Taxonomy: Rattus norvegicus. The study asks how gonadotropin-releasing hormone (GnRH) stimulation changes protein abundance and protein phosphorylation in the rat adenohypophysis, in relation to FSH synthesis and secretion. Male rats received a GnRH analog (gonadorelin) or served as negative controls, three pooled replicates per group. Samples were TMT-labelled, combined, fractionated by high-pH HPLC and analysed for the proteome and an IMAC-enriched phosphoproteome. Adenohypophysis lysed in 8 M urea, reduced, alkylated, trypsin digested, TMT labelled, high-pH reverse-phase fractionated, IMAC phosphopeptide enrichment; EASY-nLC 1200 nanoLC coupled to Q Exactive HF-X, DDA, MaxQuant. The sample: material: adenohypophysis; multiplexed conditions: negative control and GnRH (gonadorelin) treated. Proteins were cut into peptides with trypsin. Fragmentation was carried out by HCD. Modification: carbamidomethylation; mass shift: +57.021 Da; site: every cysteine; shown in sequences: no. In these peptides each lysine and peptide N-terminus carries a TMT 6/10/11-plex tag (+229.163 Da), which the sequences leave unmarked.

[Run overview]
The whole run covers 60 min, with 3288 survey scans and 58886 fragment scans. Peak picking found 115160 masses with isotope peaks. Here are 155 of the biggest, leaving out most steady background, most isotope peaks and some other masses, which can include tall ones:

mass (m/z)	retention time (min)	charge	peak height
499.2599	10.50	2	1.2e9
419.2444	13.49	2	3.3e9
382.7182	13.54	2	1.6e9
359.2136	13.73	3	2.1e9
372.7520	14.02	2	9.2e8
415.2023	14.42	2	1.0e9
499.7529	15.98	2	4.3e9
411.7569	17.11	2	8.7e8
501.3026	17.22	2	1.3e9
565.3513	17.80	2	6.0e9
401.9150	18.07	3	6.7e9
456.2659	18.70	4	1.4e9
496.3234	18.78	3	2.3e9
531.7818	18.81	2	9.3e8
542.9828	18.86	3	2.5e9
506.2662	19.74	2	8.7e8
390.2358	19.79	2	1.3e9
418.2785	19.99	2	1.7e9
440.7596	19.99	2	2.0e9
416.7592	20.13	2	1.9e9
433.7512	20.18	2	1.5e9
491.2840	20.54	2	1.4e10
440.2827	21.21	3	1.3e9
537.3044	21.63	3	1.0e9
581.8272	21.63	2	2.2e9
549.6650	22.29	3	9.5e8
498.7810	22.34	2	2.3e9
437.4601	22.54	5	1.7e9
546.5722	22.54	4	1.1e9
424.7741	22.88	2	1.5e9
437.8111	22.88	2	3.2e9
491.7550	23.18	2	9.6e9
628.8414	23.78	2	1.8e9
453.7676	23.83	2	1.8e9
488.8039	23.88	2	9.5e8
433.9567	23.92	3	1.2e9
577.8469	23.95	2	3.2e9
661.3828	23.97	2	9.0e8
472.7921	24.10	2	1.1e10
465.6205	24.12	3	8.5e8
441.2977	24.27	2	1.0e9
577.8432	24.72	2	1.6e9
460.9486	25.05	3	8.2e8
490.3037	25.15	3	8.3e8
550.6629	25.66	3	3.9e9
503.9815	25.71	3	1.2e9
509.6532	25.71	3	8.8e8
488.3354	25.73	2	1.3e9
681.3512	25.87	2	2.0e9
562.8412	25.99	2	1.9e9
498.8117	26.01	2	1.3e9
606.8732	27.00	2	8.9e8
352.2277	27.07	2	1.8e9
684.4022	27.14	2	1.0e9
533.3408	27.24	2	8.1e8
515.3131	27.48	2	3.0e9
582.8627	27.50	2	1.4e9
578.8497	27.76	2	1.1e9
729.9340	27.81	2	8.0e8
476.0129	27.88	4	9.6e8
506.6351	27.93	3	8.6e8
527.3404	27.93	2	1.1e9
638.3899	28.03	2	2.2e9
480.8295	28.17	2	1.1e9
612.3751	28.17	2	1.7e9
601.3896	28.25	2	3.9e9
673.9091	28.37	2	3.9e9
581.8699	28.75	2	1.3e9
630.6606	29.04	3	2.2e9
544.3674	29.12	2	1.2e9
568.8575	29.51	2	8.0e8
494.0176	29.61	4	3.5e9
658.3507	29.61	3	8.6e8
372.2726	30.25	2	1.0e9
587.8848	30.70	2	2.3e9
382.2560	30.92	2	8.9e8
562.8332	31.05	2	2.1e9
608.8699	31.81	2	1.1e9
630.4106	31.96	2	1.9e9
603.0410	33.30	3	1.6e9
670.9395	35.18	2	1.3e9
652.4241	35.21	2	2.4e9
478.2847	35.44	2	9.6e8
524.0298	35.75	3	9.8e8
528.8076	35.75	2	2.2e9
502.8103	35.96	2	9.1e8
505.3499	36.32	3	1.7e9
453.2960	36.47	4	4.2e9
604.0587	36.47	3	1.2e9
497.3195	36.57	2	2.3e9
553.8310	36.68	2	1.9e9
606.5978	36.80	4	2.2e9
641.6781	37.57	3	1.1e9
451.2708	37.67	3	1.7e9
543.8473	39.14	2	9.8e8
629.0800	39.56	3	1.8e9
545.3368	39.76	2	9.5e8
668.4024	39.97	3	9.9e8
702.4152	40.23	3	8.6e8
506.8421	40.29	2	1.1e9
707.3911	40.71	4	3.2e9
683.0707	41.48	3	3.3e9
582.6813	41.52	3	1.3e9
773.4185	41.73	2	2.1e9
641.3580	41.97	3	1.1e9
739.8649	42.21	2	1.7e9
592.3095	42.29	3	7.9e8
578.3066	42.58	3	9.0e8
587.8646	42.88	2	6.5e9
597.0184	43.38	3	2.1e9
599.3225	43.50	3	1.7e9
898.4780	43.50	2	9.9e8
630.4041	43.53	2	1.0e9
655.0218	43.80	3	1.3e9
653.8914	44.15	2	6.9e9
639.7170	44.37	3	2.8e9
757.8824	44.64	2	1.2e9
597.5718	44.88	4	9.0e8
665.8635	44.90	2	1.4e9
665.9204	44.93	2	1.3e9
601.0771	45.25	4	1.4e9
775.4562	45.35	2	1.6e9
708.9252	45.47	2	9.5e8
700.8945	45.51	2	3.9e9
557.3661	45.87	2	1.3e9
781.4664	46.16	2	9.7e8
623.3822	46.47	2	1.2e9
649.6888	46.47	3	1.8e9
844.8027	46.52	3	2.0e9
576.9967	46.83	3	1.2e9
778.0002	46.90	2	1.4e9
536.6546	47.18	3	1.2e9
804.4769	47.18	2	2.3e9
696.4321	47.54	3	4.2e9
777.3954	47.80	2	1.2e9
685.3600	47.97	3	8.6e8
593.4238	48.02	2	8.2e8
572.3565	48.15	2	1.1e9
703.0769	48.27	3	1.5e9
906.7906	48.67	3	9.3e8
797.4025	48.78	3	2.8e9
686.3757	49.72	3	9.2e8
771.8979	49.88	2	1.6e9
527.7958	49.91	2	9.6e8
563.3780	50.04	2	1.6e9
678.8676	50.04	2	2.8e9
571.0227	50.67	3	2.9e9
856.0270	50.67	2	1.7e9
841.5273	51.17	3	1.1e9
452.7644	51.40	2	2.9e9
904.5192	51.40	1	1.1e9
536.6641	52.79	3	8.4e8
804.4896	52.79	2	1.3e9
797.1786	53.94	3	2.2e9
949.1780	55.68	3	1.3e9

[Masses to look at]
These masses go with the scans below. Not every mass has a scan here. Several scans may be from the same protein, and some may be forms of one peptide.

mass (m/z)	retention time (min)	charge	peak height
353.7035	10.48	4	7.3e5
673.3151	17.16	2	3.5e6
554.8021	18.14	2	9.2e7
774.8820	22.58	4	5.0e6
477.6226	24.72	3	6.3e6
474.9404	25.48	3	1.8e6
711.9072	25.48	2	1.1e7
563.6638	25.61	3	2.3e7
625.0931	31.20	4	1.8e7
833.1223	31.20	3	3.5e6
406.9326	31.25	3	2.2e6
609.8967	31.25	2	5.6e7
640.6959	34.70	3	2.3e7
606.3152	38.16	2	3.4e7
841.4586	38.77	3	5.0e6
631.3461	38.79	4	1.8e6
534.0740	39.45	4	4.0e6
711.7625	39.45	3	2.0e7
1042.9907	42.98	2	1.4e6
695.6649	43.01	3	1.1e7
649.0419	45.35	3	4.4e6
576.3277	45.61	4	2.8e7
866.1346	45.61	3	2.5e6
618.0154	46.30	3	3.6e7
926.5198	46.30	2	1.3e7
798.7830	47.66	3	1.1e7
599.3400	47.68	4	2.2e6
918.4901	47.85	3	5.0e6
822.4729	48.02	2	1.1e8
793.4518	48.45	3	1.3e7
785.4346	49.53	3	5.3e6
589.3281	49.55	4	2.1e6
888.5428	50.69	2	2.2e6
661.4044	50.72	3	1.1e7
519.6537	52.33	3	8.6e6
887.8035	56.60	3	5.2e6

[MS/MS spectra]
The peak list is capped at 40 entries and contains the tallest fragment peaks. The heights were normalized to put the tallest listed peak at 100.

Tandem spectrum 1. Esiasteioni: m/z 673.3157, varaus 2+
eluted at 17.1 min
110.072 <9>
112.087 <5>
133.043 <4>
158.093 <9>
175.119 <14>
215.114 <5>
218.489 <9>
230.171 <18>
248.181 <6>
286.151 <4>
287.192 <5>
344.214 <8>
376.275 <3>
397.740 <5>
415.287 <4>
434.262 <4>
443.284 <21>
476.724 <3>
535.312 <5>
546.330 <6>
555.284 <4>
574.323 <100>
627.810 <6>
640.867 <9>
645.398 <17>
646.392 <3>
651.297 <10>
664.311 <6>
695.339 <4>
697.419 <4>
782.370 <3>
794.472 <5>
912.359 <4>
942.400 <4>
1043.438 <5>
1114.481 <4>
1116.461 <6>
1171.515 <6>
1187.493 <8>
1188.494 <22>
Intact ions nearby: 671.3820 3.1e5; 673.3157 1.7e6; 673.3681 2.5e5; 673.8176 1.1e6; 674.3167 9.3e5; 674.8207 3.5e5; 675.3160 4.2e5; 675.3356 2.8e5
Assignments: y1 +R = 175.119; y6 = 651.297; y8 +TC = 912.359; b1 +G = 287.192; b2 +F = 434.262; b3 +T = 535.312; b4 +C = 695.339; b5 +S = 782.370; b6 +C = 942.400; b7 +T = 1043.438; b8 +A = 1114.481; b9 +G = 1171.515; y1-NH3 = 158.093; y2-NH3 = 215.114; y3-NH3 = 286.151; precursor-H2O++ = 664.311; R-NH3 immonium = 112.087; C(cam) immonium = 133.043; intact tag = 230.171
Peptide candidates: {"GFTCSCTAGR": 0.99}
From: Agrin (Agrn, P25304)

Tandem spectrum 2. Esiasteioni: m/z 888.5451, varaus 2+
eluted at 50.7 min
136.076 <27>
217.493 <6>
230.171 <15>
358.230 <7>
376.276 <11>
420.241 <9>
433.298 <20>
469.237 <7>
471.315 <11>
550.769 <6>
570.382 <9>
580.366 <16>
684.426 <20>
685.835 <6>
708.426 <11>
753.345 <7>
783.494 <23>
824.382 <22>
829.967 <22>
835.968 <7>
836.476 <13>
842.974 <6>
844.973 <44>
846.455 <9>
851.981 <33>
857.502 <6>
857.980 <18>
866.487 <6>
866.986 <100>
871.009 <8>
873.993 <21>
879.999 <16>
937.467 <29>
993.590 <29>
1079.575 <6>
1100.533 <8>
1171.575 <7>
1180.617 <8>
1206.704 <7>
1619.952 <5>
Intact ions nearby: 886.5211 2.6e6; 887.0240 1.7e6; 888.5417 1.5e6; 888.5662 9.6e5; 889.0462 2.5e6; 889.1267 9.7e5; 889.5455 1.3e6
Assignments: y9 = 993.590; y11 +NV = 1206.704; b2 +GA = 358.230; b3 +L = 471.315; b4 +V = 570.382; b5 +N = 684.426; b6 +V = 783.494; intact tag = 230.171
Peptide candidates: {"GALVNVPPPFLGLPR": 0.90}
From: Valine--tRNA ligase (Vars1, Q04462)

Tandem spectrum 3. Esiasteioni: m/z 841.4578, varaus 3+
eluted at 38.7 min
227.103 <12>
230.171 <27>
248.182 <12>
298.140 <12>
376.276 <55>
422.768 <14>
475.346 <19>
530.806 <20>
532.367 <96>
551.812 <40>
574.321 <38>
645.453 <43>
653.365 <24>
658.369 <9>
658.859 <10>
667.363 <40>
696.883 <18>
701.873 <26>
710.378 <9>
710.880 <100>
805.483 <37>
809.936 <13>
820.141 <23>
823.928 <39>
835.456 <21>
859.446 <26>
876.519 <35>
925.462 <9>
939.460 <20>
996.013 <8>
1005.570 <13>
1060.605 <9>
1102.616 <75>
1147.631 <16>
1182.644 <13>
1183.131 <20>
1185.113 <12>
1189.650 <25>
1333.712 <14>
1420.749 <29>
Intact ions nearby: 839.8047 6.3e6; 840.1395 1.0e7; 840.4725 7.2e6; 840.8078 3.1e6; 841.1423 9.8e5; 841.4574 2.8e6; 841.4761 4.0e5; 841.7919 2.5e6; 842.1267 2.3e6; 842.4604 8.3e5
Assignments: y1 +K = 376.276; y2 +V = 475.346; y3 +G = 532.367; y4 +L = 645.453; y5 +C = 805.483; y6 +A = 876.519; y7 +E = 1005.570; y8 +P = 1102.616; y8++ = 551.812; y9 +S = 1189.650; b3++ +KQE = 422.768; b5 +SE = 1060.605; b5++ = 530.806; b6 +S = 1147.631; b6++ = 574.321; b7 +W = 1333.712; b7++ = 667.363; b8 +S = 1420.749; b8++ = 710.880; b10++ +PE = 823.928; b11++ +A = 859.446; b12++ +C = 939.460; b13++ +L = 996.013; b8-H2O++ = 701.873; precursor-H2O+++ = 835.456; internal-PE = 227.103; internal-PEA = 298.140; intact tag = 230.171
Peptide candidates: {"KQESESWSPEACLGVK": 0.99}
From: RAB guanine nucleotide exchange factor 1 (Rabgef1, A0A8I6ABA8)

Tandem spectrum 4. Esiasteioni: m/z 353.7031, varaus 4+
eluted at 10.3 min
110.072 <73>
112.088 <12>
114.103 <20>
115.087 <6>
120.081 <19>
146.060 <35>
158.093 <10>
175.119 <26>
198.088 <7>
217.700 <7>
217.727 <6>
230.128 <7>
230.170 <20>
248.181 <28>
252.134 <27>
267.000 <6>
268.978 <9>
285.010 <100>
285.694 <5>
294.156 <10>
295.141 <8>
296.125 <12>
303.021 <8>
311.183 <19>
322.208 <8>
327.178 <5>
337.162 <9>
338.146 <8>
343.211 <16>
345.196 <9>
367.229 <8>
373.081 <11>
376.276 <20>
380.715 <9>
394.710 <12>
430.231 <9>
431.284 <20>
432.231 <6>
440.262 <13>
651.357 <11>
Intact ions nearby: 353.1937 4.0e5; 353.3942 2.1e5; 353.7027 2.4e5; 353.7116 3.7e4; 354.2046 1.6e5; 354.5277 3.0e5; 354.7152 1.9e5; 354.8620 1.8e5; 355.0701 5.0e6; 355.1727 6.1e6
Assignments: y1 +R = 175.119; y3 +PA = 343.211; y4 +P = 440.262; b1 +H = 367.229; b3 +FH = 651.357; b4++ +H = 394.710; b5++ +A = 430.231; y1-NH3 = 158.093; H immonium = 110.072; R-NH3 immonium = 112.088; F immonium = 120.081; intact tag = 230.170
Peptide candidates: {"HFHHALPPAR": 0.99}
From: Neurosecretory protein VGF (Vgf, P20156)

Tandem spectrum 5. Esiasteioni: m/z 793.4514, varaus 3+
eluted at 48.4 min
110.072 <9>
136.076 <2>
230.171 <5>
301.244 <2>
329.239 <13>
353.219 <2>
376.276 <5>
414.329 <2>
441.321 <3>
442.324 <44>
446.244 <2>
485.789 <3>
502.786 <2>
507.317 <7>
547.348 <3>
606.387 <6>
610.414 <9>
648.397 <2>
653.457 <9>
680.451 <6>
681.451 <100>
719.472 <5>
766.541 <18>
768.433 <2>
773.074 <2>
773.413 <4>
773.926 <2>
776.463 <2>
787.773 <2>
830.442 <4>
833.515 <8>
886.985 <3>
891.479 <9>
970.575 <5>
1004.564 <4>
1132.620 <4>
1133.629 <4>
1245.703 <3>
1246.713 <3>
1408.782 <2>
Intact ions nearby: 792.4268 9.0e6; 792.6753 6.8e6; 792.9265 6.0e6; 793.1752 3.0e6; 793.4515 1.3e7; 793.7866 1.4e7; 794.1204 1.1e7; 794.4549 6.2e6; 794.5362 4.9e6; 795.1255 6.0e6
Assignments: y1 +K = 376.276; y2 +M = 507.317; y3 +V = 606.387; y4 +L = 719.472; y5 +N = 833.515; y6 +H = 970.575; y6++ = 485.789; y7 +Y = 1133.629; y8 +L = 1246.713; b3 +AFV = 547.348; b4 +T = 648.397; b5 +Q = 776.463; b6 +D = 891.479; b7 +I = 1004.564; b8 +Q = 1132.620; b9 +L = 1245.703; b10 +Y = 1408.782; b11++ +H = 773.413; b12++ +N = 830.442; b13++ +L = 886.985; precursor-NH3+++ = 787.773; H immonium = 110.072; Y immonium = 136.076; intact tag = 230.171
Peptide candidates: {"AFVTQDIQLYHNLVMK": 0.99}
From: Selenoprotein M (Selenom, A0A0G2JZZ4)

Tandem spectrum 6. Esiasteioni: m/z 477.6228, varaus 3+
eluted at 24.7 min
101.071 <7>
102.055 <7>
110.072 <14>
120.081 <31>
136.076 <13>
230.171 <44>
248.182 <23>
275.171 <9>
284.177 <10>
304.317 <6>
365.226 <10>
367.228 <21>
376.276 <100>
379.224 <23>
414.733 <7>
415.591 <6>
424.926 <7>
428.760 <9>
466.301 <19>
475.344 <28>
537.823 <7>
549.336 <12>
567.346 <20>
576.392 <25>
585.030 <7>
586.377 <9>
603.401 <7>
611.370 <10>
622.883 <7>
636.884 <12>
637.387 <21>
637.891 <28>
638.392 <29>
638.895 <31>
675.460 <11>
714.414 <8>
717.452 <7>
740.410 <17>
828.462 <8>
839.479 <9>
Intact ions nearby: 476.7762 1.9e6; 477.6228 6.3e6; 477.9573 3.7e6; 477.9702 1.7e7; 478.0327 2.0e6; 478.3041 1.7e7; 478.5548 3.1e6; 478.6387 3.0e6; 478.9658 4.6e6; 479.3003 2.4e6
Assignments: y1 +K = 376.276; y2 +V = 475.344; y3 +Q = 603.401; y4 +N = 717.452; b1 +H = 367.228; b2 +V = 466.301; b3 +T = 567.346; b3++ = 284.177; b4 +F = 714.414; b5 +N = 828.462; b5++ = 414.733; y3-NH3 = 586.377; b3-H2O = 549.336; b3-H2O++ = 275.171; Q immonium = 101.071; H immonium = 110.072; F immonium = 120.081; intact tag = 230.171
Peptide candidates: {"HVTFNQVK": 0.99}
From: Tryptophan--tRNA ligase, cytoplasmic (Wars1, Q6P7B0)

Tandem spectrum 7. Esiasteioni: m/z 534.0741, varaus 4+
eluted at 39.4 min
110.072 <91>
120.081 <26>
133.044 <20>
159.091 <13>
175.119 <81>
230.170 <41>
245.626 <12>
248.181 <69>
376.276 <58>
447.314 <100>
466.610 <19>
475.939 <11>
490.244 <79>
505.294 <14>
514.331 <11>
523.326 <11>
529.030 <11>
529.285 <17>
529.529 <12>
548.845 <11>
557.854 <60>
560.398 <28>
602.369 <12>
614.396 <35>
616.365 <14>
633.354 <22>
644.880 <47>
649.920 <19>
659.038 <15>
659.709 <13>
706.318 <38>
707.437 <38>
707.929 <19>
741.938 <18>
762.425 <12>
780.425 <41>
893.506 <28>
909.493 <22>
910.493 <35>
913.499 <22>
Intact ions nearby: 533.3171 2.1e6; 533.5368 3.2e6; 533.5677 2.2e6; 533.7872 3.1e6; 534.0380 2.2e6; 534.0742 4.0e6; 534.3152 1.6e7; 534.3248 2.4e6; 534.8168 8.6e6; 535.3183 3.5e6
Assignments: y1 +K = 376.276; y2 +A = 447.314; y3 +L = 560.398; b7++ = 557.854; b8++ +I = 614.396; b9++ +A = 649.920; b7-H2O++ = 548.845; C(cam) immonium = 133.044; intact tag = 230.170
Peptide candidates: {"KQLAAGSIADCLAK": 0.99}
From: Plasminogen (Plg, Q01177)

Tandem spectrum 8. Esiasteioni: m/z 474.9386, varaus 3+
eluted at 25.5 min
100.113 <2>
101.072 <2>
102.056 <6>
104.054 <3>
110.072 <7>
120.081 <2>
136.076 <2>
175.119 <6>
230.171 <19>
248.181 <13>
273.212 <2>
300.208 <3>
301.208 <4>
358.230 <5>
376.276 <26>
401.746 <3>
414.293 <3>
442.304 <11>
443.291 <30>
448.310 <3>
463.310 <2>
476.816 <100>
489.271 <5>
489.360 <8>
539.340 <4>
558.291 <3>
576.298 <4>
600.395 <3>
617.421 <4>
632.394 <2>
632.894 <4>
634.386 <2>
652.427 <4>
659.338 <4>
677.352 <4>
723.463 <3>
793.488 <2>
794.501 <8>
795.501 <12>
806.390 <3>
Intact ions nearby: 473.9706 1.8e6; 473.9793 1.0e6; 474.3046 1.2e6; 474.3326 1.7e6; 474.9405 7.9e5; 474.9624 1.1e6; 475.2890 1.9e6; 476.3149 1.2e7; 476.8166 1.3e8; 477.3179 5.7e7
Assignments: y1 +K = 376.276; y2 +I = 489.360; y3 +Q = 617.421; b2 +GA = 358.230; b3 +M = 489.271; b4 +S = 576.298; b5 +T = 677.352; b6 +E = 806.390; y3-NH3 = 600.395; b4-H2O = 558.291; b5-H2O = 659.338; Q immonium = 101.072; E immonium = 102.056; M immonium = 104.054; intact tag = 230.171
Peptide candidates: {"GAMSTEQIK": 0.98}
From: Alanine--tRNA ligase, cytoplasmic (Aars1, P50475)

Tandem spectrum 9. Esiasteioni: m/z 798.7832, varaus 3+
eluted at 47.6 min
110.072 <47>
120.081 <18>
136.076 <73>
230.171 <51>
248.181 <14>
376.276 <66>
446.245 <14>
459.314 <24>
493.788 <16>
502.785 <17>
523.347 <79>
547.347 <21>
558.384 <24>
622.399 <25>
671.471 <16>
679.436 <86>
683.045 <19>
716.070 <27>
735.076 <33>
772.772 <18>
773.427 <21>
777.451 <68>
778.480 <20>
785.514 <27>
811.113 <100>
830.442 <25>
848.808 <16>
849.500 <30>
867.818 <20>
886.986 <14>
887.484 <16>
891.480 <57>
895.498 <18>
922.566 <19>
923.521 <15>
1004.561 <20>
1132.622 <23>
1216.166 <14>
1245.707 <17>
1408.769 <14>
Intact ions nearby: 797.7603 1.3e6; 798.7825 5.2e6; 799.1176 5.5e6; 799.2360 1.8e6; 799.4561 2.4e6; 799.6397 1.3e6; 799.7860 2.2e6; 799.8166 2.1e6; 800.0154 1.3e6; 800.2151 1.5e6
Against scan 5, the neutral mass is about 16.00 Da heavier. Shared peaks include that scan's b7, b8, b9, b10, b11++, b12++, b13++ and y1. Shifted by that mass, divided by the ion's charge: that scan's y5 to 849.500, y6++ to 493.788.
Assignments: y1 +K = 376.276; y5 = 849.500; y6++ +H = 493.788; b3 +AFV = 547.347; b6 +TQD = 891.480; b7 +I = 1004.561; b8 +Q = 1132.622; b9 +L = 1245.707; b10 +Y = 1408.769; b11++ +H = 773.427; b12++ +N = 830.442; b13++ +L = 886.986; y2-CH4SO = 459.314; y3-CH4SO = 558.384; y4-CH4SO = 671.471; y5-CH4SO = 785.514; y6-CH4SO = 922.566; precursor-CH4SO+++ = 777.451; H immonium = 110.072; F immonium = 120.081; Y immonium = 136.076; intact tag = 230.171; b13++ isotope = 887.484
Peptide candidates: {"AFVTQDIQLYHNLVM[Oxidation]K": 0.99}
From: Selenoprotein M (Selenom, A0A0G2JZZ4)

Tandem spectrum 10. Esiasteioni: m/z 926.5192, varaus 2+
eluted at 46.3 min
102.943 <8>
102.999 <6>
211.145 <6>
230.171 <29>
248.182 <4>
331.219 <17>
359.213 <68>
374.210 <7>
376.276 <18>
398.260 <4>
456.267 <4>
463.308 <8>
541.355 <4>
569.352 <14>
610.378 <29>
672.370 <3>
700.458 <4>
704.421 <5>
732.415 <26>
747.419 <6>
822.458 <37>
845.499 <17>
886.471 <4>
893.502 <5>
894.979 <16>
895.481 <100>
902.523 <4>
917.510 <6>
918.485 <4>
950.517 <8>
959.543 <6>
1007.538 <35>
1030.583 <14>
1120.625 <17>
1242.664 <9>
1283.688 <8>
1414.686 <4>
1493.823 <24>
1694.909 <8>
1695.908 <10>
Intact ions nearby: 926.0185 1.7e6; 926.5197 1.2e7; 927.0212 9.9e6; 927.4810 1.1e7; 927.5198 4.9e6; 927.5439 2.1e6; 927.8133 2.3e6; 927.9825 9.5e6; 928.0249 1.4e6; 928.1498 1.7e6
Assignments: y1 +K = 376.276; y2 +S = 463.308; y3 +F = 610.378; y5 +PD = 822.458; y6 +A = 893.502; y7 +G = 950.517; y8 +G = 1007.538; y9 +I = 1120.625; y10 +Y = 1283.688; y12 +PL = 1493.823; y12++ = 747.419; b1 +E = 359.213; b2 +P = 456.267; b3 +L = 569.352; b4 +Y = 732.415; b5 +I = 845.499; b6 +G = 902.523; b7 +G = 959.543; b8 +A = 1030.583; b10 +PD = 1242.664; a1 = 331.219; a3 = 541.355; a4 = 704.421; precursor-H2O++ = 917.510; internal-PL = 211.145; internal-PLY = 374.210; intact tag = 230.171
Peptide candidates: {"EPLYIGGAPDFSK": 0.99}
From: Agrin (Agrn, P25304)

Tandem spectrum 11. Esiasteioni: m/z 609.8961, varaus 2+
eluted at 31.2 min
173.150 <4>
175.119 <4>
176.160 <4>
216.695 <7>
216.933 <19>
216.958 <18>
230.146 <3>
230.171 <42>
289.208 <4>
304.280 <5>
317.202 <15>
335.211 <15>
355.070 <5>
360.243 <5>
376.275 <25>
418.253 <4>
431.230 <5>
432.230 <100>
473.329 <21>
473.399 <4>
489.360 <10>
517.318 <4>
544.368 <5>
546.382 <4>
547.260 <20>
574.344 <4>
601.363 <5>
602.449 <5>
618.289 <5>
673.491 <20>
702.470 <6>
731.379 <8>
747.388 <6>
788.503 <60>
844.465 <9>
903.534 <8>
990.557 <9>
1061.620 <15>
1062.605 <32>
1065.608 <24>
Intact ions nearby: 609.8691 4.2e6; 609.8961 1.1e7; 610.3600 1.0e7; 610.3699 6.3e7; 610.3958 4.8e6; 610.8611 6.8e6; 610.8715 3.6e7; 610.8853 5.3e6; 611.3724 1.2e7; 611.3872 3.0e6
Assignments: y1 +K = 376.275; y2 +L = 489.360; y3 +G = 546.382; y5 +GV = 702.470; b2 +TS = 418.253; b3 +V = 517.318; b4 +G = 574.344; intact tag = 230.171
Peptide candidates: {"TSVGVGLK": 0.90}
From: Agrin (Agrn, P25304)

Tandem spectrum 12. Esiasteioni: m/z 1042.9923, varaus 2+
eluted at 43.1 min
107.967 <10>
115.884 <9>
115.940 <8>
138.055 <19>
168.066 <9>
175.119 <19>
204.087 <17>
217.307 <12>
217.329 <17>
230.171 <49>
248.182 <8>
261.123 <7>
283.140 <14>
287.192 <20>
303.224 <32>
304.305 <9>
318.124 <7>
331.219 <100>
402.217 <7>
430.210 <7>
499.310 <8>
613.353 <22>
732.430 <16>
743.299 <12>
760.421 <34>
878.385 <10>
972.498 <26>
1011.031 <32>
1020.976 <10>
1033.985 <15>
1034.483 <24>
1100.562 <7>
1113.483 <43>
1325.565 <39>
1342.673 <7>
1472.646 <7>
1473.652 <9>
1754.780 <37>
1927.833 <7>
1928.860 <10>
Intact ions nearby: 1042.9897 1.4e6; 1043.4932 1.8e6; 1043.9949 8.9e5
Assignments: y1 +R = 175.119; y5 = 743.299; y9 = 1113.483; y11 +PD = 1325.565; y12 +F = 1472.646; y15 +PAN = 1754.780; b1 +T = 331.219; b3 +PA = 499.310; b4 +N = 613.353; b5 +F = 760.421; b7 +PD = 972.498; b9 +AG = 1100.562; y2-NH3 = 318.124; a1 = 303.224; a5 = 732.430; precursor-H2O++ = 1033.985; precursor-NH3++ = 1034.483; internal-PAN = 283.140; internal-PANF = 430.210; intact tag = 230.171; y12 isotope = 1473.652
Peptide candidates: {"TPANFPDAGLEMNYCR": 0.99}
From: Plasminogen (Plg, Q01177)

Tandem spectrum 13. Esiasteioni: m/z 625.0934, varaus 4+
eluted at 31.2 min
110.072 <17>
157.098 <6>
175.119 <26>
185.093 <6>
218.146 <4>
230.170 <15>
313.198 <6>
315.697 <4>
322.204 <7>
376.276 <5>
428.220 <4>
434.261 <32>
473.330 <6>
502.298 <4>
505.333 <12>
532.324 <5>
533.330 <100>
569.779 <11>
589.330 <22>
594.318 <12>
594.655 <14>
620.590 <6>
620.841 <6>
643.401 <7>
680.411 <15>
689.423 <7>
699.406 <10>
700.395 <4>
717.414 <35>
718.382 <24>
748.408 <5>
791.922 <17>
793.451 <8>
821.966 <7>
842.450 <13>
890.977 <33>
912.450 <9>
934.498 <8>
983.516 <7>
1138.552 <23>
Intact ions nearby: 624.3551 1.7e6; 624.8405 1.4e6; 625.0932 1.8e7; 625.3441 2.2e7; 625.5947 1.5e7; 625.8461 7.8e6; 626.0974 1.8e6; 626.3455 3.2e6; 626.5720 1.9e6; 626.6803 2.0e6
Assignments: y1 +R = 175.119; y4 +LVD = 502.298; y5 +S = 589.330; y6 +E = 718.382; y7++ +H = 428.220; y8 +G = 912.450; y10 +PE = 1138.552; y10++ = 569.779; y11++ +K = 748.408; y12++ +S = 791.922; y13++ +T = 842.450; y14++ +P = 890.977; y14+++ = 594.318; y15++ +S = 934.498; b2 +GF = 434.261; b3 +V = 533.330; b5 +PS = 717.414; b9++ = 680.411; b11++ +PE = 793.451; b12++ +G = 821.966; b5-H2O = 699.406; a3 = 505.333; a5 = 689.423; precursor-H2O++++ = 620.590; precursor-NH3++++ = 620.841; internal-PS-CO = 157.098; internal-PS = 185.093; internal-PTSK = 643.401; H immonium = 110.072; intact tag = 230.170; y14+++ isotope = 594.655
Peptide candidates: {"GFVPSPTSKPEGHESLVDR": 0.99}
From: Valine--tRNA ligase (Vars1, Q04462)

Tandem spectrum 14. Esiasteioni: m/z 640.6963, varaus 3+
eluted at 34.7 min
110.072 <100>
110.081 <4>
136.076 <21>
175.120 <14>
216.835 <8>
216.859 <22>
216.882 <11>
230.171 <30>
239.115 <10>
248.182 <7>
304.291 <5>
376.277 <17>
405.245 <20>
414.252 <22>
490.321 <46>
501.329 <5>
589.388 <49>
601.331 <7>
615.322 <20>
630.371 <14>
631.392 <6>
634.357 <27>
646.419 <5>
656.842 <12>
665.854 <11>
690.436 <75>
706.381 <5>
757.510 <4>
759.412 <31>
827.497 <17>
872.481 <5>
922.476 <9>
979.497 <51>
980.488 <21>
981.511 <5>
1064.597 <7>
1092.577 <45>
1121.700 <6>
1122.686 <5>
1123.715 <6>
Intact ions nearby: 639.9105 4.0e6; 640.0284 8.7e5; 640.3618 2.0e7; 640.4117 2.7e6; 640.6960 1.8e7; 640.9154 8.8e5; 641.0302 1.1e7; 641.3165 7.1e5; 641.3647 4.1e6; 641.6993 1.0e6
Assignments: y1 +K = 376.277; y2 +N = 490.321; y3 +V = 589.388; y4 +T = 690.436; y5 +H = 827.497; y5++ = 414.252; b3 +SLA = 501.329; b4 +E = 630.371; b5 +E = 759.412; b6 +Y = 922.476; b7 +G = 979.497; b8 +L = 1092.577; b9++ +H = 615.322; b10++ +T = 665.854; y5-H2O++ = 405.245; b10-H2O++ = 656.842; b11-H2O++ = 706.381; precursor-H2O+++ = 634.357; internal-HT = 239.115; H immonium = 110.072; Y immonium = 136.076; intact tag = 230.171
Peptide candidates: {"SLAEEYGLHTVNK isolated at M+1": 0.99}
From: NEDD8-activating enzyme E1 regulatory subunit (Nae1, A1L122)

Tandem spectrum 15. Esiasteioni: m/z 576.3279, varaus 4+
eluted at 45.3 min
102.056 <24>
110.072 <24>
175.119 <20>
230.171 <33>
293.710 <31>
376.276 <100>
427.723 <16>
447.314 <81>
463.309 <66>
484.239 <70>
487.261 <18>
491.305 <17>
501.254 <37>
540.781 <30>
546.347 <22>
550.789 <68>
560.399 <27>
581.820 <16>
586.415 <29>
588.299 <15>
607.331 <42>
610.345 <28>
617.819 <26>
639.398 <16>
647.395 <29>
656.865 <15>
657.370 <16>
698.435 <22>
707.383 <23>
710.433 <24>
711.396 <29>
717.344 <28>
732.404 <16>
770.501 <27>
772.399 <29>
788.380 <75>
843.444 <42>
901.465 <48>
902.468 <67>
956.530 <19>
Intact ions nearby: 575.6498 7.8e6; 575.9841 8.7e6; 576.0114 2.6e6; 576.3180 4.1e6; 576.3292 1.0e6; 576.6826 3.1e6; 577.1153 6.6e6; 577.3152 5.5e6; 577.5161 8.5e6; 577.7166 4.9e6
Assignments: y1 +K = 376.276; y2 +A = 447.314; y3 +I = 560.399; b7++ = 427.723; b8++ +F = 501.254; b9++ +V = 550.789; b10++ +I = 607.331; b11++ +V = 656.865; b12++ +T = 707.383; E immonium = 102.056; H immonium = 110.072; intact tag = 230.171; b11++ isotope = 657.370
Peptide candidates: {"NSSHAGAFVIVTEEAIAK": 0.99}
From: Alanine--tRNA ligase, cytoplasmic (Aars1, P50475)
Apparently also in the isolation window: GWDEALLTM[Oxidation]SK, charge 3, m/z 575.65; its peaks: y2 = 463.309; b3 = 588.299; y3 = 610.345; y4 = 711.396; b4 = 717.344; b5 = 788.380; b6 = 901.465

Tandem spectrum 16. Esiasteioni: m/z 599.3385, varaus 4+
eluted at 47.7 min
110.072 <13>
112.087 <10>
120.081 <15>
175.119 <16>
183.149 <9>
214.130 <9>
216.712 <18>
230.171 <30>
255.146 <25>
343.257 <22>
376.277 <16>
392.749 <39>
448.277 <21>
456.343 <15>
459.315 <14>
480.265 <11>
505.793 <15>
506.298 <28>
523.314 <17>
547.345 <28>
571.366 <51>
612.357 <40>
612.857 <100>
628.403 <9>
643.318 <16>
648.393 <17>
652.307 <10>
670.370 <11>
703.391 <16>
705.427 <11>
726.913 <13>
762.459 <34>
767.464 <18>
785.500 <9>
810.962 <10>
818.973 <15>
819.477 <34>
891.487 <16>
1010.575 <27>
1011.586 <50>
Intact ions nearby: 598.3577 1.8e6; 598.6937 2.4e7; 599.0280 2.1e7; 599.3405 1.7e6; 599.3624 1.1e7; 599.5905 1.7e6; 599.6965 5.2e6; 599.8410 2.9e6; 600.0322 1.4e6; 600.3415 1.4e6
The same neutral mass as scan 9, in a different charge state and at about the same time. The peaks in common include that scan's b3, b6 and y1.
Assignments: y1 +K = 376.277; y2 +M[Oxidation] = 523.314; b2 +AF = 448.277; b3 +V = 547.345; b4 +T = 648.393; b6 +QD = 891.487; y2-CH4SO = 459.315; H immonium = 110.072; F immonium = 120.081; intact tag = 230.171
Peptide candidates: {"AFVTQDIQLYHNLVM[Oxidation]K": 0.90}
From: Selenoprotein M (Selenom, A0A0G2JZZ4)

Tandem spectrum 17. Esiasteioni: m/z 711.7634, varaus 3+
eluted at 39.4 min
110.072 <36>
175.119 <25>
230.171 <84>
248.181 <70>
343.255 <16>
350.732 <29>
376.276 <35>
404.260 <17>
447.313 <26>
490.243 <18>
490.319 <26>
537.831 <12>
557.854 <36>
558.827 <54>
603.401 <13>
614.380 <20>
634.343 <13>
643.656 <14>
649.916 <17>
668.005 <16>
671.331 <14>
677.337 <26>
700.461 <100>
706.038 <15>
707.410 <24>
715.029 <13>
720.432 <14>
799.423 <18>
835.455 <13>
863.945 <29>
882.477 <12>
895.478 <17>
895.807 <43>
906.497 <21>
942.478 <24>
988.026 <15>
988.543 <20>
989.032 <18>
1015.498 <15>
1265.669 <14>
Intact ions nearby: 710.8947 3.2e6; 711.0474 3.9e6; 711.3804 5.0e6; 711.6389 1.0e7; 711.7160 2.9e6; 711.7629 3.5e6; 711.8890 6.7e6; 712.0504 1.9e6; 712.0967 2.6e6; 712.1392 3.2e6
Same neutral mass as scan 7, in a different charge state and at about the same time. Shared peaks include scan 7's b7++, b9++, y1 and y2.
Assignments: y1 +K = 376.276; y2 +A = 447.313; y4 +CL = 720.432; y5 +D = 835.455; y6 +A = 906.497; b7++ = 557.854; b9++ +IA = 649.916; intact tag = 230.171
Peptide candidates: {"KQLAAGSIADCLAK": 0.90}
From: Plasminogen (Plg, Q01177)

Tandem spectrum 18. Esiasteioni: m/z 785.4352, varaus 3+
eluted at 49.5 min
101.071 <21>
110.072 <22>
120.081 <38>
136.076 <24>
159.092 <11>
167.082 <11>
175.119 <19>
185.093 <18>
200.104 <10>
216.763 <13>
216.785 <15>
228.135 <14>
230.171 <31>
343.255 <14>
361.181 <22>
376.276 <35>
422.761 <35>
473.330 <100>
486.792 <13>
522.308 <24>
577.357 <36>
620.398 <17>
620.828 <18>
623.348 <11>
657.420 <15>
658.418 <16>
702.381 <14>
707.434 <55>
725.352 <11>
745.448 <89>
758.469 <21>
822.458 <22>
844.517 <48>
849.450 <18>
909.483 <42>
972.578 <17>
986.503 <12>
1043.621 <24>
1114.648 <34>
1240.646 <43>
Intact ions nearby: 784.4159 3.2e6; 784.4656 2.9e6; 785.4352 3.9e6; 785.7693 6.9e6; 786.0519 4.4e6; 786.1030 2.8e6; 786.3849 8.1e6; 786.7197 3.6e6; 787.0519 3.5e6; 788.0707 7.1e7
Assignments: y1 +K = 376.276; y2 +P = 473.330; y3 +F = 620.398; y4 +S = 707.434; y5 +N[Deamidated] = 822.458; y6 +S = 909.483; y9 +PSF = 1240.646; y9++ = 620.828; b1 +I = 343.255; b3 +SF = 577.357; b5 +PA = 745.448; b6 +V = 844.517; b7 +Q = 972.578; b8 +A = 1043.621; b9 +A = 1114.648; internal-PS-H2O = 167.082; internal-PS = 185.093; internal-QA = 200.104; internal-VQ = 228.135; Q immonium = 101.071; F immonium = 120.081; intact tag = 230.171
Peptide candidates: {"ISFPAVQAAPSFSN[Deamidated]SFPK": 0.99}
From: Tryptophan--tRNA ligase, cytoplasmic (Wars1, Q6P7B0)

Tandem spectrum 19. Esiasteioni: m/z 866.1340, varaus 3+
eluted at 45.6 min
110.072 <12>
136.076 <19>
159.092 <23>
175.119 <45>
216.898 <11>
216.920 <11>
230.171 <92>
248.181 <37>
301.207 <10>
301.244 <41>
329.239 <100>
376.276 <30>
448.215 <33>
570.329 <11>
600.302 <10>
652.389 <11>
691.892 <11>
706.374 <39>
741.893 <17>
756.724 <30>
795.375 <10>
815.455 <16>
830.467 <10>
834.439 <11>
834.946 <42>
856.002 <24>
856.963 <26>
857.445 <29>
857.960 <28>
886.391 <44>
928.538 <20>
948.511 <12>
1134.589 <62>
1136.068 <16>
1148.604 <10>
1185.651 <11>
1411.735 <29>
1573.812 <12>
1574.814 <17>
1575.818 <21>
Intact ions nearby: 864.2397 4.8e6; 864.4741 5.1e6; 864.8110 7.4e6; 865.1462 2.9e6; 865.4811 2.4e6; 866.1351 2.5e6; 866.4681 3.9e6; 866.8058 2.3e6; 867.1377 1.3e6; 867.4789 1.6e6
Assignments: y1 +R = 175.119; y4 +ASD = 448.215; y8 = 886.391; y11 +PAK = 1411.735; y11++ = 706.374; y12++ +A = 741.893; y18++ = 1134.589; y18+++ = 756.724; b1 +V = 329.239; b4 +PPE = 652.389; b5 +Y = 815.455; b6 +L = 928.538; b8 +WA = 1185.651; b11++ +PAK = 856.002; a1 = 301.244; internal-PPEYL = 600.302; Y immonium = 136.076; W immonium = 159.092; intact tag = 230.171
Peptide candidates: {"VPPEYLWAPAKPPEDASDR": 0.99}
From: Selenoprotein M (Selenom, A0A0G2JZZ4)

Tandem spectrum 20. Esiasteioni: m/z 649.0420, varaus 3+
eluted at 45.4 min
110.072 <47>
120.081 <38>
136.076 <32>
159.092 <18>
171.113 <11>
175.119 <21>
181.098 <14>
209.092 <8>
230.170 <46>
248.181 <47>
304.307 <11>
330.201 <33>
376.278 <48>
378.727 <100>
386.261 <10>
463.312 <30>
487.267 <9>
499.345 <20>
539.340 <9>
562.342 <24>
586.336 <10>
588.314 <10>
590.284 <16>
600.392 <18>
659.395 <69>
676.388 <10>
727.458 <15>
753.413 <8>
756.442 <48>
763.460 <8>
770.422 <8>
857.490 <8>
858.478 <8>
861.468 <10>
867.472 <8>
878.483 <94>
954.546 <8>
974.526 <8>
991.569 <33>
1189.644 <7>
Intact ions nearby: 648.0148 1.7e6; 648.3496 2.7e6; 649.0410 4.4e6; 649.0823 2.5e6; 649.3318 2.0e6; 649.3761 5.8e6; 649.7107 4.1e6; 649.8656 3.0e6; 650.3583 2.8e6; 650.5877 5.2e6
Assignments: y1 +K = 376.278; y3 +GE = 562.342; y4 +P = 659.395; y4++ = 330.201; y5 +P = 756.442; y5++ = 378.727; y6 +T = 857.490; y7 +P = 954.546; b2 +GV = 386.261; b3 +I = 499.345; b4 +T = 600.392; b5 +Y = 763.460; b6 +D = 878.483; b7 +L = 991.569; Y immonium = 136.076; intact tag = 230.170
Peptide candidates: {"GVITYDLPTPPGEK": 0.99}
From: Valine--tRNA ligase (Vars1, Q04462)

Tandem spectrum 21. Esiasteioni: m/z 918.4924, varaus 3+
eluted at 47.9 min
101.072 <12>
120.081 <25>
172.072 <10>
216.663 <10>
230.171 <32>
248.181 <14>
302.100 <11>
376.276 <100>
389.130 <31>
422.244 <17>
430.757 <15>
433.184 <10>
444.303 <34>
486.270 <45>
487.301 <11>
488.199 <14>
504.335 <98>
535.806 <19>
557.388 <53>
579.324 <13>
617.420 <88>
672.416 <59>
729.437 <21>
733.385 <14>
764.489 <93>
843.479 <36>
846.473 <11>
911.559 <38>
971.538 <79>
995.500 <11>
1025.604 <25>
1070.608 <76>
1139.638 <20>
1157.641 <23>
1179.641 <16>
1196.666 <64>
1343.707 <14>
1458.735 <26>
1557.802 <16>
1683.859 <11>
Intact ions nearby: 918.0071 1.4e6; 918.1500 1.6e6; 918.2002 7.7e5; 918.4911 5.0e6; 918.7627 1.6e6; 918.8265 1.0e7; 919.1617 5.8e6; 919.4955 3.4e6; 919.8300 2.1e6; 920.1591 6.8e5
Assignments: y1 +K = 376.276; y2 +Q = 504.335; y3 +L = 617.420; y4 +F = 764.489; y5 +F = 911.559; y6 +N = 1025.604; y7 +N = 1139.638; y8 +G = 1196.666; y13 = 1683.859; b2 +TI = 444.303; b3 +I = 557.388; b4 +D = 672.416; b5 +G = 729.437; b6 +N = 843.479; b7 +Q = 971.538; b8 +V = 1070.608; b9 +S = 1157.641; b11 +GE = 1343.707; b12 +D = 1458.735; b13 +V = 1557.802; y8-NH3 = 1179.641; internal-GN = 172.072; internal-GED = 302.100; internal-SGED = 389.130; internal-GNNF = 433.184; Q immonium = 101.072; F immonium = 120.081; intact tag = 230.171
Peptide candidates: {"TIIDGNQVSGEDVGNNFFLQK": 0.99}
From: NEDD8-activating enzyme E1 regulatory subunit (Nae1, A1L122)

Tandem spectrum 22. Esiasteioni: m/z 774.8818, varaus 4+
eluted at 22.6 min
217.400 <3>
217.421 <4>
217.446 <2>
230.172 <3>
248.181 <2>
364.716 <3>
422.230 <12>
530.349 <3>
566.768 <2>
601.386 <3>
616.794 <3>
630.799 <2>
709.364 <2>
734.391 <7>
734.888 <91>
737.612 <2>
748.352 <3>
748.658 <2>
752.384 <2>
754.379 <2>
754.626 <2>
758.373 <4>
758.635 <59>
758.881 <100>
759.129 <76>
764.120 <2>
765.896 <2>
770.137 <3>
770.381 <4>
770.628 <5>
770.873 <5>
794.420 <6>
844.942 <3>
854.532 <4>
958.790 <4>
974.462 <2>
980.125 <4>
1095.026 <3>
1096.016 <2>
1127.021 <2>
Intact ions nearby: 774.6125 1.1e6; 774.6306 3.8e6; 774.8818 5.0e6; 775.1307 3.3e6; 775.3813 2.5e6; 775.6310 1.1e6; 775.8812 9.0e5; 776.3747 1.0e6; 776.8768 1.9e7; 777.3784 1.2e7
Assignments: y3 +GPK = 530.349; y4 +A = 601.386; y7 +PGV = 854.532; y11++ = 709.364; y12++ +L = 765.896; y13++ +G = 794.420; y14++ +T = 844.942; y18++ = 1127.021; b5++ = 364.716; b6++ +D = 422.230; b8++ +CE = 566.768; b9++ +Q = 630.799; y18-CH4SO++ = 1095.026; precursor-NH3++++ = 770.381; intact tag = 230.172; precursor-NH3++++ isotope = 770.628; precursor-NH3++++ 2nd isotope = 770.873
Peptide candidates: {"GAVRDDCEQM[Oxidation]TGLCSCRPGVAGPK isolated at M+1": 0.90}
From: Agrin (Agrn, P25304)

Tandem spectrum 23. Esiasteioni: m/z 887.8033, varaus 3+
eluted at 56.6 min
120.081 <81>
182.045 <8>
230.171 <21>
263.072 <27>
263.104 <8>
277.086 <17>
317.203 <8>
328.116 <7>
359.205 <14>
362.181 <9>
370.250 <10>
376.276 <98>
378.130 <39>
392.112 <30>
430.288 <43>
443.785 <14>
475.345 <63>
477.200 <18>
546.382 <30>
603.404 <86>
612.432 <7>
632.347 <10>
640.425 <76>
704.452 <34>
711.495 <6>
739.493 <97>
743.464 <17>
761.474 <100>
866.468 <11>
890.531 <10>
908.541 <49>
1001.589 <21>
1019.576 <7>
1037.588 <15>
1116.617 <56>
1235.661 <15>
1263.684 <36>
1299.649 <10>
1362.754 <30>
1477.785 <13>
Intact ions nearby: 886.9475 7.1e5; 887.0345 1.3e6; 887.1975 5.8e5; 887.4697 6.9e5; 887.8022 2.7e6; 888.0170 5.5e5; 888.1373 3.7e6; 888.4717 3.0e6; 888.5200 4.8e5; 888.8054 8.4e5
Assignments: y1 +K = 376.276; y2 +V = 475.345; y3 +A = 546.382; y4 +G = 603.404; y5 +T = 704.452; y6 +G = 761.474; y7 +F = 908.541; y8 +E = 1037.588; y10 +DM[Oxidation] = 1299.649; b1 +S = 317.203; b2 +L = 430.288; b4 +PI = 640.425; b5 +V = 739.493; b7 +FD = 1001.589; b8 +D = 1116.617; b9 +F = 1263.684; b10 +V = 1362.754; b11 +D = 1477.785; y6-H2O = 743.464; y7-H2O = 890.531; y8-H2O = 1019.576; a4 = 612.432; a5 = 711.495; precursor-CH4SO+++ = 866.468; internal-DM[Oxidation] = 263.072; internal-FD = 263.104; internal-M[Oxidation]E = 277.086; internal-FDD = 378.130; internal-DM[Oxidation]E = 392.112; internal-VFDD = 477.200; F immonium = 120.081; intact tag = 230.171
Peptide candidates: {"SLPIVFDDFVDM[Oxidation]EFGTGAVK": 0.99}
From: Valine--tRNA ligase (Vars1, Q04462)

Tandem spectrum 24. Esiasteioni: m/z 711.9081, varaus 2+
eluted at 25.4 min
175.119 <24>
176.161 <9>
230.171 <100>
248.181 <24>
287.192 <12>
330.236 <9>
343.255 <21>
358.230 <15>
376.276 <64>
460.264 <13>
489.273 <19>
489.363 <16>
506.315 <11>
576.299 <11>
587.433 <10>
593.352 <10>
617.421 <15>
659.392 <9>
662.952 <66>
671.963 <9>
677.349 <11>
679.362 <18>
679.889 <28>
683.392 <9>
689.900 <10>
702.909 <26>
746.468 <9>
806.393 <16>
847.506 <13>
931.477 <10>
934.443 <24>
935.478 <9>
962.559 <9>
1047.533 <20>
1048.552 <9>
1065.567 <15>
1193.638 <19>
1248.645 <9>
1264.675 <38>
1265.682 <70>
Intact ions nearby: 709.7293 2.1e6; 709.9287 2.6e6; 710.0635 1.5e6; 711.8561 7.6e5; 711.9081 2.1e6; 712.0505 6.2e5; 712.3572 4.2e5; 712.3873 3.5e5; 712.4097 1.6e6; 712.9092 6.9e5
Same neutral mass as scan 8, in a different charge state and at about the same time. Shared peaks include that scan's b2, b3, b4, b5, b6, y1, y2 and y3.
Assignments: y1 +K = 376.276; y2 +I = 489.363; y3 +Q = 617.421; y4 +E = 746.468; y5 +T = 847.506; y7 +MS = 1065.567; b1 +G = 287.192; b2 +A = 358.230; b3 +M = 489.273; b4 +S = 576.299; b5 +T = 677.349; b6 +E = 806.393; b7 +Q = 934.443; b8 +I = 1047.533; y7-NH3 = 1048.552; a2 = 330.236; precursor-H2O++ = 702.909; intact tag = 230.171
Peptide candidates: {"GAMSTEQIK": 0.99}
From: Alanine--tRNA ligase, cytoplasmic (Aars1, P50475)

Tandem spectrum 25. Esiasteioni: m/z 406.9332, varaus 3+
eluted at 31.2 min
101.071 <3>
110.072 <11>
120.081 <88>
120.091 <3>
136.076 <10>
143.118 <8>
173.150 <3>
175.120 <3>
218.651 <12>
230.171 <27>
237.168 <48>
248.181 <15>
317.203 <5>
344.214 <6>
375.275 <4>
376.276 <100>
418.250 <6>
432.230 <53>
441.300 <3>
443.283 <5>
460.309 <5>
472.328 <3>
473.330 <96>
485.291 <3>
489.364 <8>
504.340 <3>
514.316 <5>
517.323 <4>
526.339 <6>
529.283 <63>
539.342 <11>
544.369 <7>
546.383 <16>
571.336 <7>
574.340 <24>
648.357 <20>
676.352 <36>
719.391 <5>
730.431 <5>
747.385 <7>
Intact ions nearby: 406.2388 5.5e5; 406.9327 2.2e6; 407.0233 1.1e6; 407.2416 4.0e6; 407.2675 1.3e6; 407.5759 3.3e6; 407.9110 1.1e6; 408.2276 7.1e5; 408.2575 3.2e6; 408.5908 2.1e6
The same neutral mass as scan 11, at another charge and at about the same time. Recurring here: that scan's b2, b3, b4, y1, y2 and y3.
Assignments: y1 +K = 376.276; y2 +L = 489.364; y3 +G = 546.383; b2 +TS = 418.250; b3 +V = 517.323; b4 +G = 574.340; b6 +VG = 730.431; y2-NH3 = 472.328; intact tag = 230.171
Peptide candidates: {"TSVGVGLK": 0.98}
From: Agrin (Agrn, P25304)
Apparently also in the isolation window: SDPFAPK, charge 3, m/z 407.24; its peaks: b2 = 432.230; y2 = 473.330; b3 = 529.283; y3 = 544.369; b4 = 676.352; b5 = 747.385

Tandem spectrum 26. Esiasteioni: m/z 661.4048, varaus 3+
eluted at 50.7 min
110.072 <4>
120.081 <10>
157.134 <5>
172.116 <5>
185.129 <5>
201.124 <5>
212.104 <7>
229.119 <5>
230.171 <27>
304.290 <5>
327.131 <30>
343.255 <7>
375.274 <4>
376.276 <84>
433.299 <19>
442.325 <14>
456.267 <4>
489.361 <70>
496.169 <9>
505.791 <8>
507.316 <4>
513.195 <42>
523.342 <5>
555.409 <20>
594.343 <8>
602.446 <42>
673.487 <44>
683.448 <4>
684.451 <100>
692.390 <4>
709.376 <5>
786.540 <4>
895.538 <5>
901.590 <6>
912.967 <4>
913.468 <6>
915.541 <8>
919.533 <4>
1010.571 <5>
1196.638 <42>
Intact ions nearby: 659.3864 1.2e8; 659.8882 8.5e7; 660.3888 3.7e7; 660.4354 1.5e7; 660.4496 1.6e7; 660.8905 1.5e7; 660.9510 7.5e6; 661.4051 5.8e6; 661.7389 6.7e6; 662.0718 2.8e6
Assignments: y1 +K = 376.276; y2 +L = 489.361; y3 +L = 602.446; y4 +A = 673.487; y6 +DI = 901.590; b1 +L = 343.255; b2 +V = 442.325; b3 +L = 555.409; b4 +E = 684.451; b7 +PND = 1010.571; b9 +AD = 1196.638; internal-IA-CO = 157.134; internal-IA = 185.129; internal-DI-CO = 201.124; internal-PN = 212.104; internal-DI = 229.119; internal-PND = 327.131; internal-PNDAD = 513.195; intact tag = 230.171
Peptide candidates: {"LVLEPNDADIALLK": 0.99}
From: Plasminogen (Plg, Q01177)

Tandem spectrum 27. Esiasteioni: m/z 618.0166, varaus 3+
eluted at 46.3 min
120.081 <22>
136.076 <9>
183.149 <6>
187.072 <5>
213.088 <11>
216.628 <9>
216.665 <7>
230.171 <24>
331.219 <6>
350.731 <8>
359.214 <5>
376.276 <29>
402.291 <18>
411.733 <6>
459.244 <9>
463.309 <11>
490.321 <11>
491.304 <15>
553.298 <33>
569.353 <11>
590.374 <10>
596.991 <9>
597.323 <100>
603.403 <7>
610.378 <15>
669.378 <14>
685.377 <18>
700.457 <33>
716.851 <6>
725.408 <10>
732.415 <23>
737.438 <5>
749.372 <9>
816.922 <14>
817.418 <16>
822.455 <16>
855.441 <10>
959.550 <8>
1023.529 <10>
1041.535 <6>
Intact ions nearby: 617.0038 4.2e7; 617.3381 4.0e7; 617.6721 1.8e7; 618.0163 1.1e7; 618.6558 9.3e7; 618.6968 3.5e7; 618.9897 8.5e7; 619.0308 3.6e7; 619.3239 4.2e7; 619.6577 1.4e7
The same neutral mass as scan 10, in a different charge state and at about the same time. Shared peaks include that scan's b1, b3, b4, b7, y1, y2, y3 and y5.
Assignments: y1 +K = 376.276; y2 +S = 463.309; y3 +F = 610.378; y4 +D = 725.408; y5 +P = 822.455; y5++ = 411.733; b1 +E = 359.214; b3 +PL = 569.353; b4 +Y = 732.415; b7 +IGG = 959.550; a1 = 331.219; F immonium = 120.081; Y immonium = 136.076; intact tag = 230.171
Peptide candidates: {"EPLYIGGAPDFSK": 0.99}
From: Agrin (Agrn, P25304)
Apparently also in the isolation window: NDPIGEVSIPLNK, charge 3, m/z 618.70; its peaks: b2 = 459.244; y2 = 490.321; y3 = 603.403; b4 = 669.378; y4 = 700.457; b6 = 855.441

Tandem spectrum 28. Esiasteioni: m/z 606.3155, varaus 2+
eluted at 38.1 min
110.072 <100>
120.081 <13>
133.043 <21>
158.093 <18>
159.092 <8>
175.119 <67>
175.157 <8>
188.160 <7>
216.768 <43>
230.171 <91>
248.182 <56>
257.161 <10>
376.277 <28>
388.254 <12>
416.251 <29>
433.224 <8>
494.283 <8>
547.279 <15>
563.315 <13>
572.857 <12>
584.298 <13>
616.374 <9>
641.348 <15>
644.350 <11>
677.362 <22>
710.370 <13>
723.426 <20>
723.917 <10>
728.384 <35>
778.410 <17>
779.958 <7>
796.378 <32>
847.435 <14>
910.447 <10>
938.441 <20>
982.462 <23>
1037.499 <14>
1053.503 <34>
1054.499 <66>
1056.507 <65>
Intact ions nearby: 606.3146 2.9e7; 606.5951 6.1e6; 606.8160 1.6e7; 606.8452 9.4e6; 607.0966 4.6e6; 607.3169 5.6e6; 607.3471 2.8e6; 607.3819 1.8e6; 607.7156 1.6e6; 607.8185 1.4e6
Assignments: y1 +R = 175.119; y6 = 796.378; b1 +W = 416.251; b2 +F = 563.315; b3 +N = 677.362; b4 +T = 778.410; b5 +C = 938.441; y1-NH3 = 158.093; y2-NH3 = 257.161; a1 = 388.254; a5 = 910.447; F immonium = 120.081; C(cam) immonium = 133.043; W immonium = 159.092; intact tag = 230.171
Peptide candidates: {"WFNTCVR": 0.99}
From: Valine--tRNA ligase (Vars1, Q04462)

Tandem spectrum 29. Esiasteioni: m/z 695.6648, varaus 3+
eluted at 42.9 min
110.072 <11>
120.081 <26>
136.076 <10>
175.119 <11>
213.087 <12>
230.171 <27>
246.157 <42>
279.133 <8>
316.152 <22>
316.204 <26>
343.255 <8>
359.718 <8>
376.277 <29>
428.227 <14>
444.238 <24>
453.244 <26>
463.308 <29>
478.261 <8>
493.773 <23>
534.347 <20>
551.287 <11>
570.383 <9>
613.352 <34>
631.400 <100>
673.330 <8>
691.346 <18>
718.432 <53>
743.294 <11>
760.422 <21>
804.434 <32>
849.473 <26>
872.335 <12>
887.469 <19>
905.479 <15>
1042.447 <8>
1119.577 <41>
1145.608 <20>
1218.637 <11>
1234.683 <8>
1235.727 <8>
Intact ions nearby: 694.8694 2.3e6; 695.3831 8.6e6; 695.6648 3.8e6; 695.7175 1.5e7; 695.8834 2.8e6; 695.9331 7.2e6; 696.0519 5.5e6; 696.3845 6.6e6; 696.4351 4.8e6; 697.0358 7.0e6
Same neutral mass as scan 12, in a different charge state and at about the same time. Shared peaks include that scan's b4, b5, y1 and y5.
Assignments: y1 +R = 175.119; y5 = 743.294; y6 +E = 872.335; y8 +GL = 1042.447; b4 = 613.352; b5 +F = 760.422; F immonium = 120.081; Y immonium = 136.076; intact tag = 230.171
Peptide candidates: {"TPANFPDAGLEMNYCR": 0.90}
From: Plasminogen (Plg, Q01177)

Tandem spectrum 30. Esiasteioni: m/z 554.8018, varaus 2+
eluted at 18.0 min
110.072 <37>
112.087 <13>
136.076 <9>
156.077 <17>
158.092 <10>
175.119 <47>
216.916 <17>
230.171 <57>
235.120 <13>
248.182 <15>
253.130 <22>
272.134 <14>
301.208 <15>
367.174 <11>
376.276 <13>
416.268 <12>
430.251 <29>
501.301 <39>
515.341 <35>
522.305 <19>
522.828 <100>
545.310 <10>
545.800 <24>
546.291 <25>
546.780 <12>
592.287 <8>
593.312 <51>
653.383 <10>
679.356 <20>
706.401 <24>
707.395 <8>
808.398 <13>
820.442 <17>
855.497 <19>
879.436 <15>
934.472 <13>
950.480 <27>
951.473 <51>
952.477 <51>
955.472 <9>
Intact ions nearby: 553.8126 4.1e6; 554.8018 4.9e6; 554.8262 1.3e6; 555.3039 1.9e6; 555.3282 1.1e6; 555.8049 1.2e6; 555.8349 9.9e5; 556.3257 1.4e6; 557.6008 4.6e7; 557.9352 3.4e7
Assignments: y1 +R = 175.119; y5 = 679.356; y6 +E = 808.398; b1 +A = 301.208; b2 +E = 430.251; b3 +Y = 593.312; b4 +L = 706.401; b5 +N = 820.442; y1-NH3 = 158.092; y2-NH3 = 272.134; precursor-H2O++ = 545.800; precursor-NH3++ = 546.291; R-NH3 immonium = 112.087; Y immonium = 136.076; intact tag = 230.171
Peptide candidates: {"AEYLNNR": 0.99}
From: Plasminogen (Plg, Q01177)

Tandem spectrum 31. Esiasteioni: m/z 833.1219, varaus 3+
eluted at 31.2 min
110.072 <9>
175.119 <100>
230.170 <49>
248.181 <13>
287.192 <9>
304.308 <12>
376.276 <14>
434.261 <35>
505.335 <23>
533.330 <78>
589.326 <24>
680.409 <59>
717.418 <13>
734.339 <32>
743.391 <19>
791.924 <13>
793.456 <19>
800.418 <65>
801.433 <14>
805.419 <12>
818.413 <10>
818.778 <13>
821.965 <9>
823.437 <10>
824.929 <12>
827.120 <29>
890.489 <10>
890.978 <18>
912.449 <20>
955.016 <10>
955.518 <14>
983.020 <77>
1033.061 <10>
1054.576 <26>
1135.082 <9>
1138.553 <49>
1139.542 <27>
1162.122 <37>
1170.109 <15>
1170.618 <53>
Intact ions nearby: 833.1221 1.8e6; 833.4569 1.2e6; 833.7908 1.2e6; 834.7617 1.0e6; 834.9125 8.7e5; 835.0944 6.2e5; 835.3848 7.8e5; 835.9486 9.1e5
The same neutral mass as scan 13, in a different charge state and at about the same time. Shared peaks include that scan's b11++, b12++, y1, y5, y8, y10, y12++ and y14++.
Assignments: y1 +R = 175.119; y5 = 589.326; y8 +GHE = 912.449; y10 +PE = 1138.553; y12++ +SK = 791.924; y14++ +PT = 890.978; y16++ +PS = 983.020; b1 +G = 287.192; b2 +F = 434.261; b3 +V = 533.330; b5 +PS = 717.418; b9++ = 680.409; b11++ +PE = 793.456; b12++ +G = 821.965; b13++ +H = 890.489; b14++ +E = 955.016; b18++ = 1162.122; a3 = 505.335; precursor-H2O+++ = 827.120; H immonium = 110.072; intact tag = 230.170; b14++ isotope = 955.518
Peptide candidates: {"GFVPSPTSKPEGHESLVDR": 0.99}
From: Valine--tRNA ligase (Vars1, Q04462)

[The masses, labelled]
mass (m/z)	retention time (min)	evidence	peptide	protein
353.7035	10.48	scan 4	HFHHALPPAR	Vgf
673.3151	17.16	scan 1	GFTCSCTAGR	Agrn
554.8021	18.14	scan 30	AEYLNNR	Plg
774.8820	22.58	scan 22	GAVRDDCEQM[Oxidation]TGLCSCRPGVAGPK isolated at M+1	Agrn
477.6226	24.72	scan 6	HVTFNQVK	Wars1
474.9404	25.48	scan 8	GAMSTEQIK	Aars1
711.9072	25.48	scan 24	GAMSTEQIK	Aars1
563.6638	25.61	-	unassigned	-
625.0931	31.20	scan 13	GFVPSPTSKPEGHESLVDR	Vars1
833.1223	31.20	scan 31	GFVPSPTSKPEGHESLVDR	Vars1
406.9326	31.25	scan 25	TSVGVGLK	Agrn
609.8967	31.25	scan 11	TSVGVGLK	Agrn
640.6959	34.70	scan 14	SLAEEYGLHTVNK isolated at M+1	Nae1
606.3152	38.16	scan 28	WFNTCVR	Vars1
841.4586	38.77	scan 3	KQESESWSPEACLGVK	Rabgef1
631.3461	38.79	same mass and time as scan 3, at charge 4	KQESESWSPEACLGVK	Rabgef1
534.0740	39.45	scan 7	KQLAAGSIADCLAK	Plg
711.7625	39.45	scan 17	KQLAAGSIADCLAK	Plg
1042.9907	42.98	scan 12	TPANFPDAGLEMNYCR	Plg
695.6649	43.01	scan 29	TPANFPDAGLEMNYCR	Plg
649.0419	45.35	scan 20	GVITYDLPTPPGEK	Vars1
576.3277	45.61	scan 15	NSSHAGAFVIVTEEAIAK	Aars1
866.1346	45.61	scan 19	VPPEYLWAPAKPPEDASDR	Selenom
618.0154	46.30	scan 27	EPLYIGGAPDFSK	Agrn
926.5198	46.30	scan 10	EPLYIGGAPDFSK	Agrn
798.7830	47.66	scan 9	AFVTQDIQLYHNLVM[Oxidation]K	Selenom
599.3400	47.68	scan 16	AFVTQDIQLYHNLVM[Oxidation]K	Selenom
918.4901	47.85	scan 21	TIIDGNQVSGEDVGNNFFLQK	Nae1
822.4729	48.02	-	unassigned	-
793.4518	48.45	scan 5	AFVTQDIQLYHNLVMK	Selenom
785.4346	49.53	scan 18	ISFPAVQAAPSFSN[Deamidated]SFPK	Wars1
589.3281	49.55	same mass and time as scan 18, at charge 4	ISFPAVQAAPSFSN[Deamidated]SFPK	Wars1
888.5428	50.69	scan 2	GALVNVPPPFLGLPR	Vars1
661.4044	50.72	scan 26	LVLEPNDADIALLK	Plg
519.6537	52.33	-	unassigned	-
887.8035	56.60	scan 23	SLPIVFDDFVDM[Oxidation]EFGTGAVK	Vars1

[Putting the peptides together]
- Scans 1, 10, 11, 22, 25 and 27: 4 peptides of Agrin (Agrn, P25304). These scans cover residues 748-771, 1243-1252, 1401-1408 and 1656-1668 of its 1959 residues.
- Scans 2, 13, 20, 23, 28 and 31: 5 peptides of Valine--tRNA ligase (Vars1, Q04462). These scans cover residues 190-196, 276-289, 572-591, 619-633 and 967-985 of its 1264 residues.
- Scans 5, 9, 16 and 19: 2 peptides of Selenoprotein M (Selenom, A0A0G2JZZ4). These scans cover residues 57-72 and 123-141 of its 144 residues.
- Scans 6 and 18: 2 peptides of Tryptophan--tRNA ligase, cytoplasmic (Wars1, Q6P7B0). These scans cover residues 261-268 and 282-299 of its 481 residues.
- Scans 7, 12, 17, 26, 29 and 30: 4 peptides of Plasminogen (Plg, Q01177). These scans cover residues 39-52, 411-426, 659-672 and 734-740 of its 812 residues.
- Scans 8, 15 and 24: 2 peptides of Alanine--tRNA ligase, cytoplasmic (Aars1, P50475). These scans cover residues 642-650 and 730-747 of its 968 residues.
- Scans 14 and 21: 2 peptides of NEDD8-activating enzyme E1 regulatory subunit (Nae1, A1L122). These scans cover residues 58-78 and 397-409 of its 534 residues.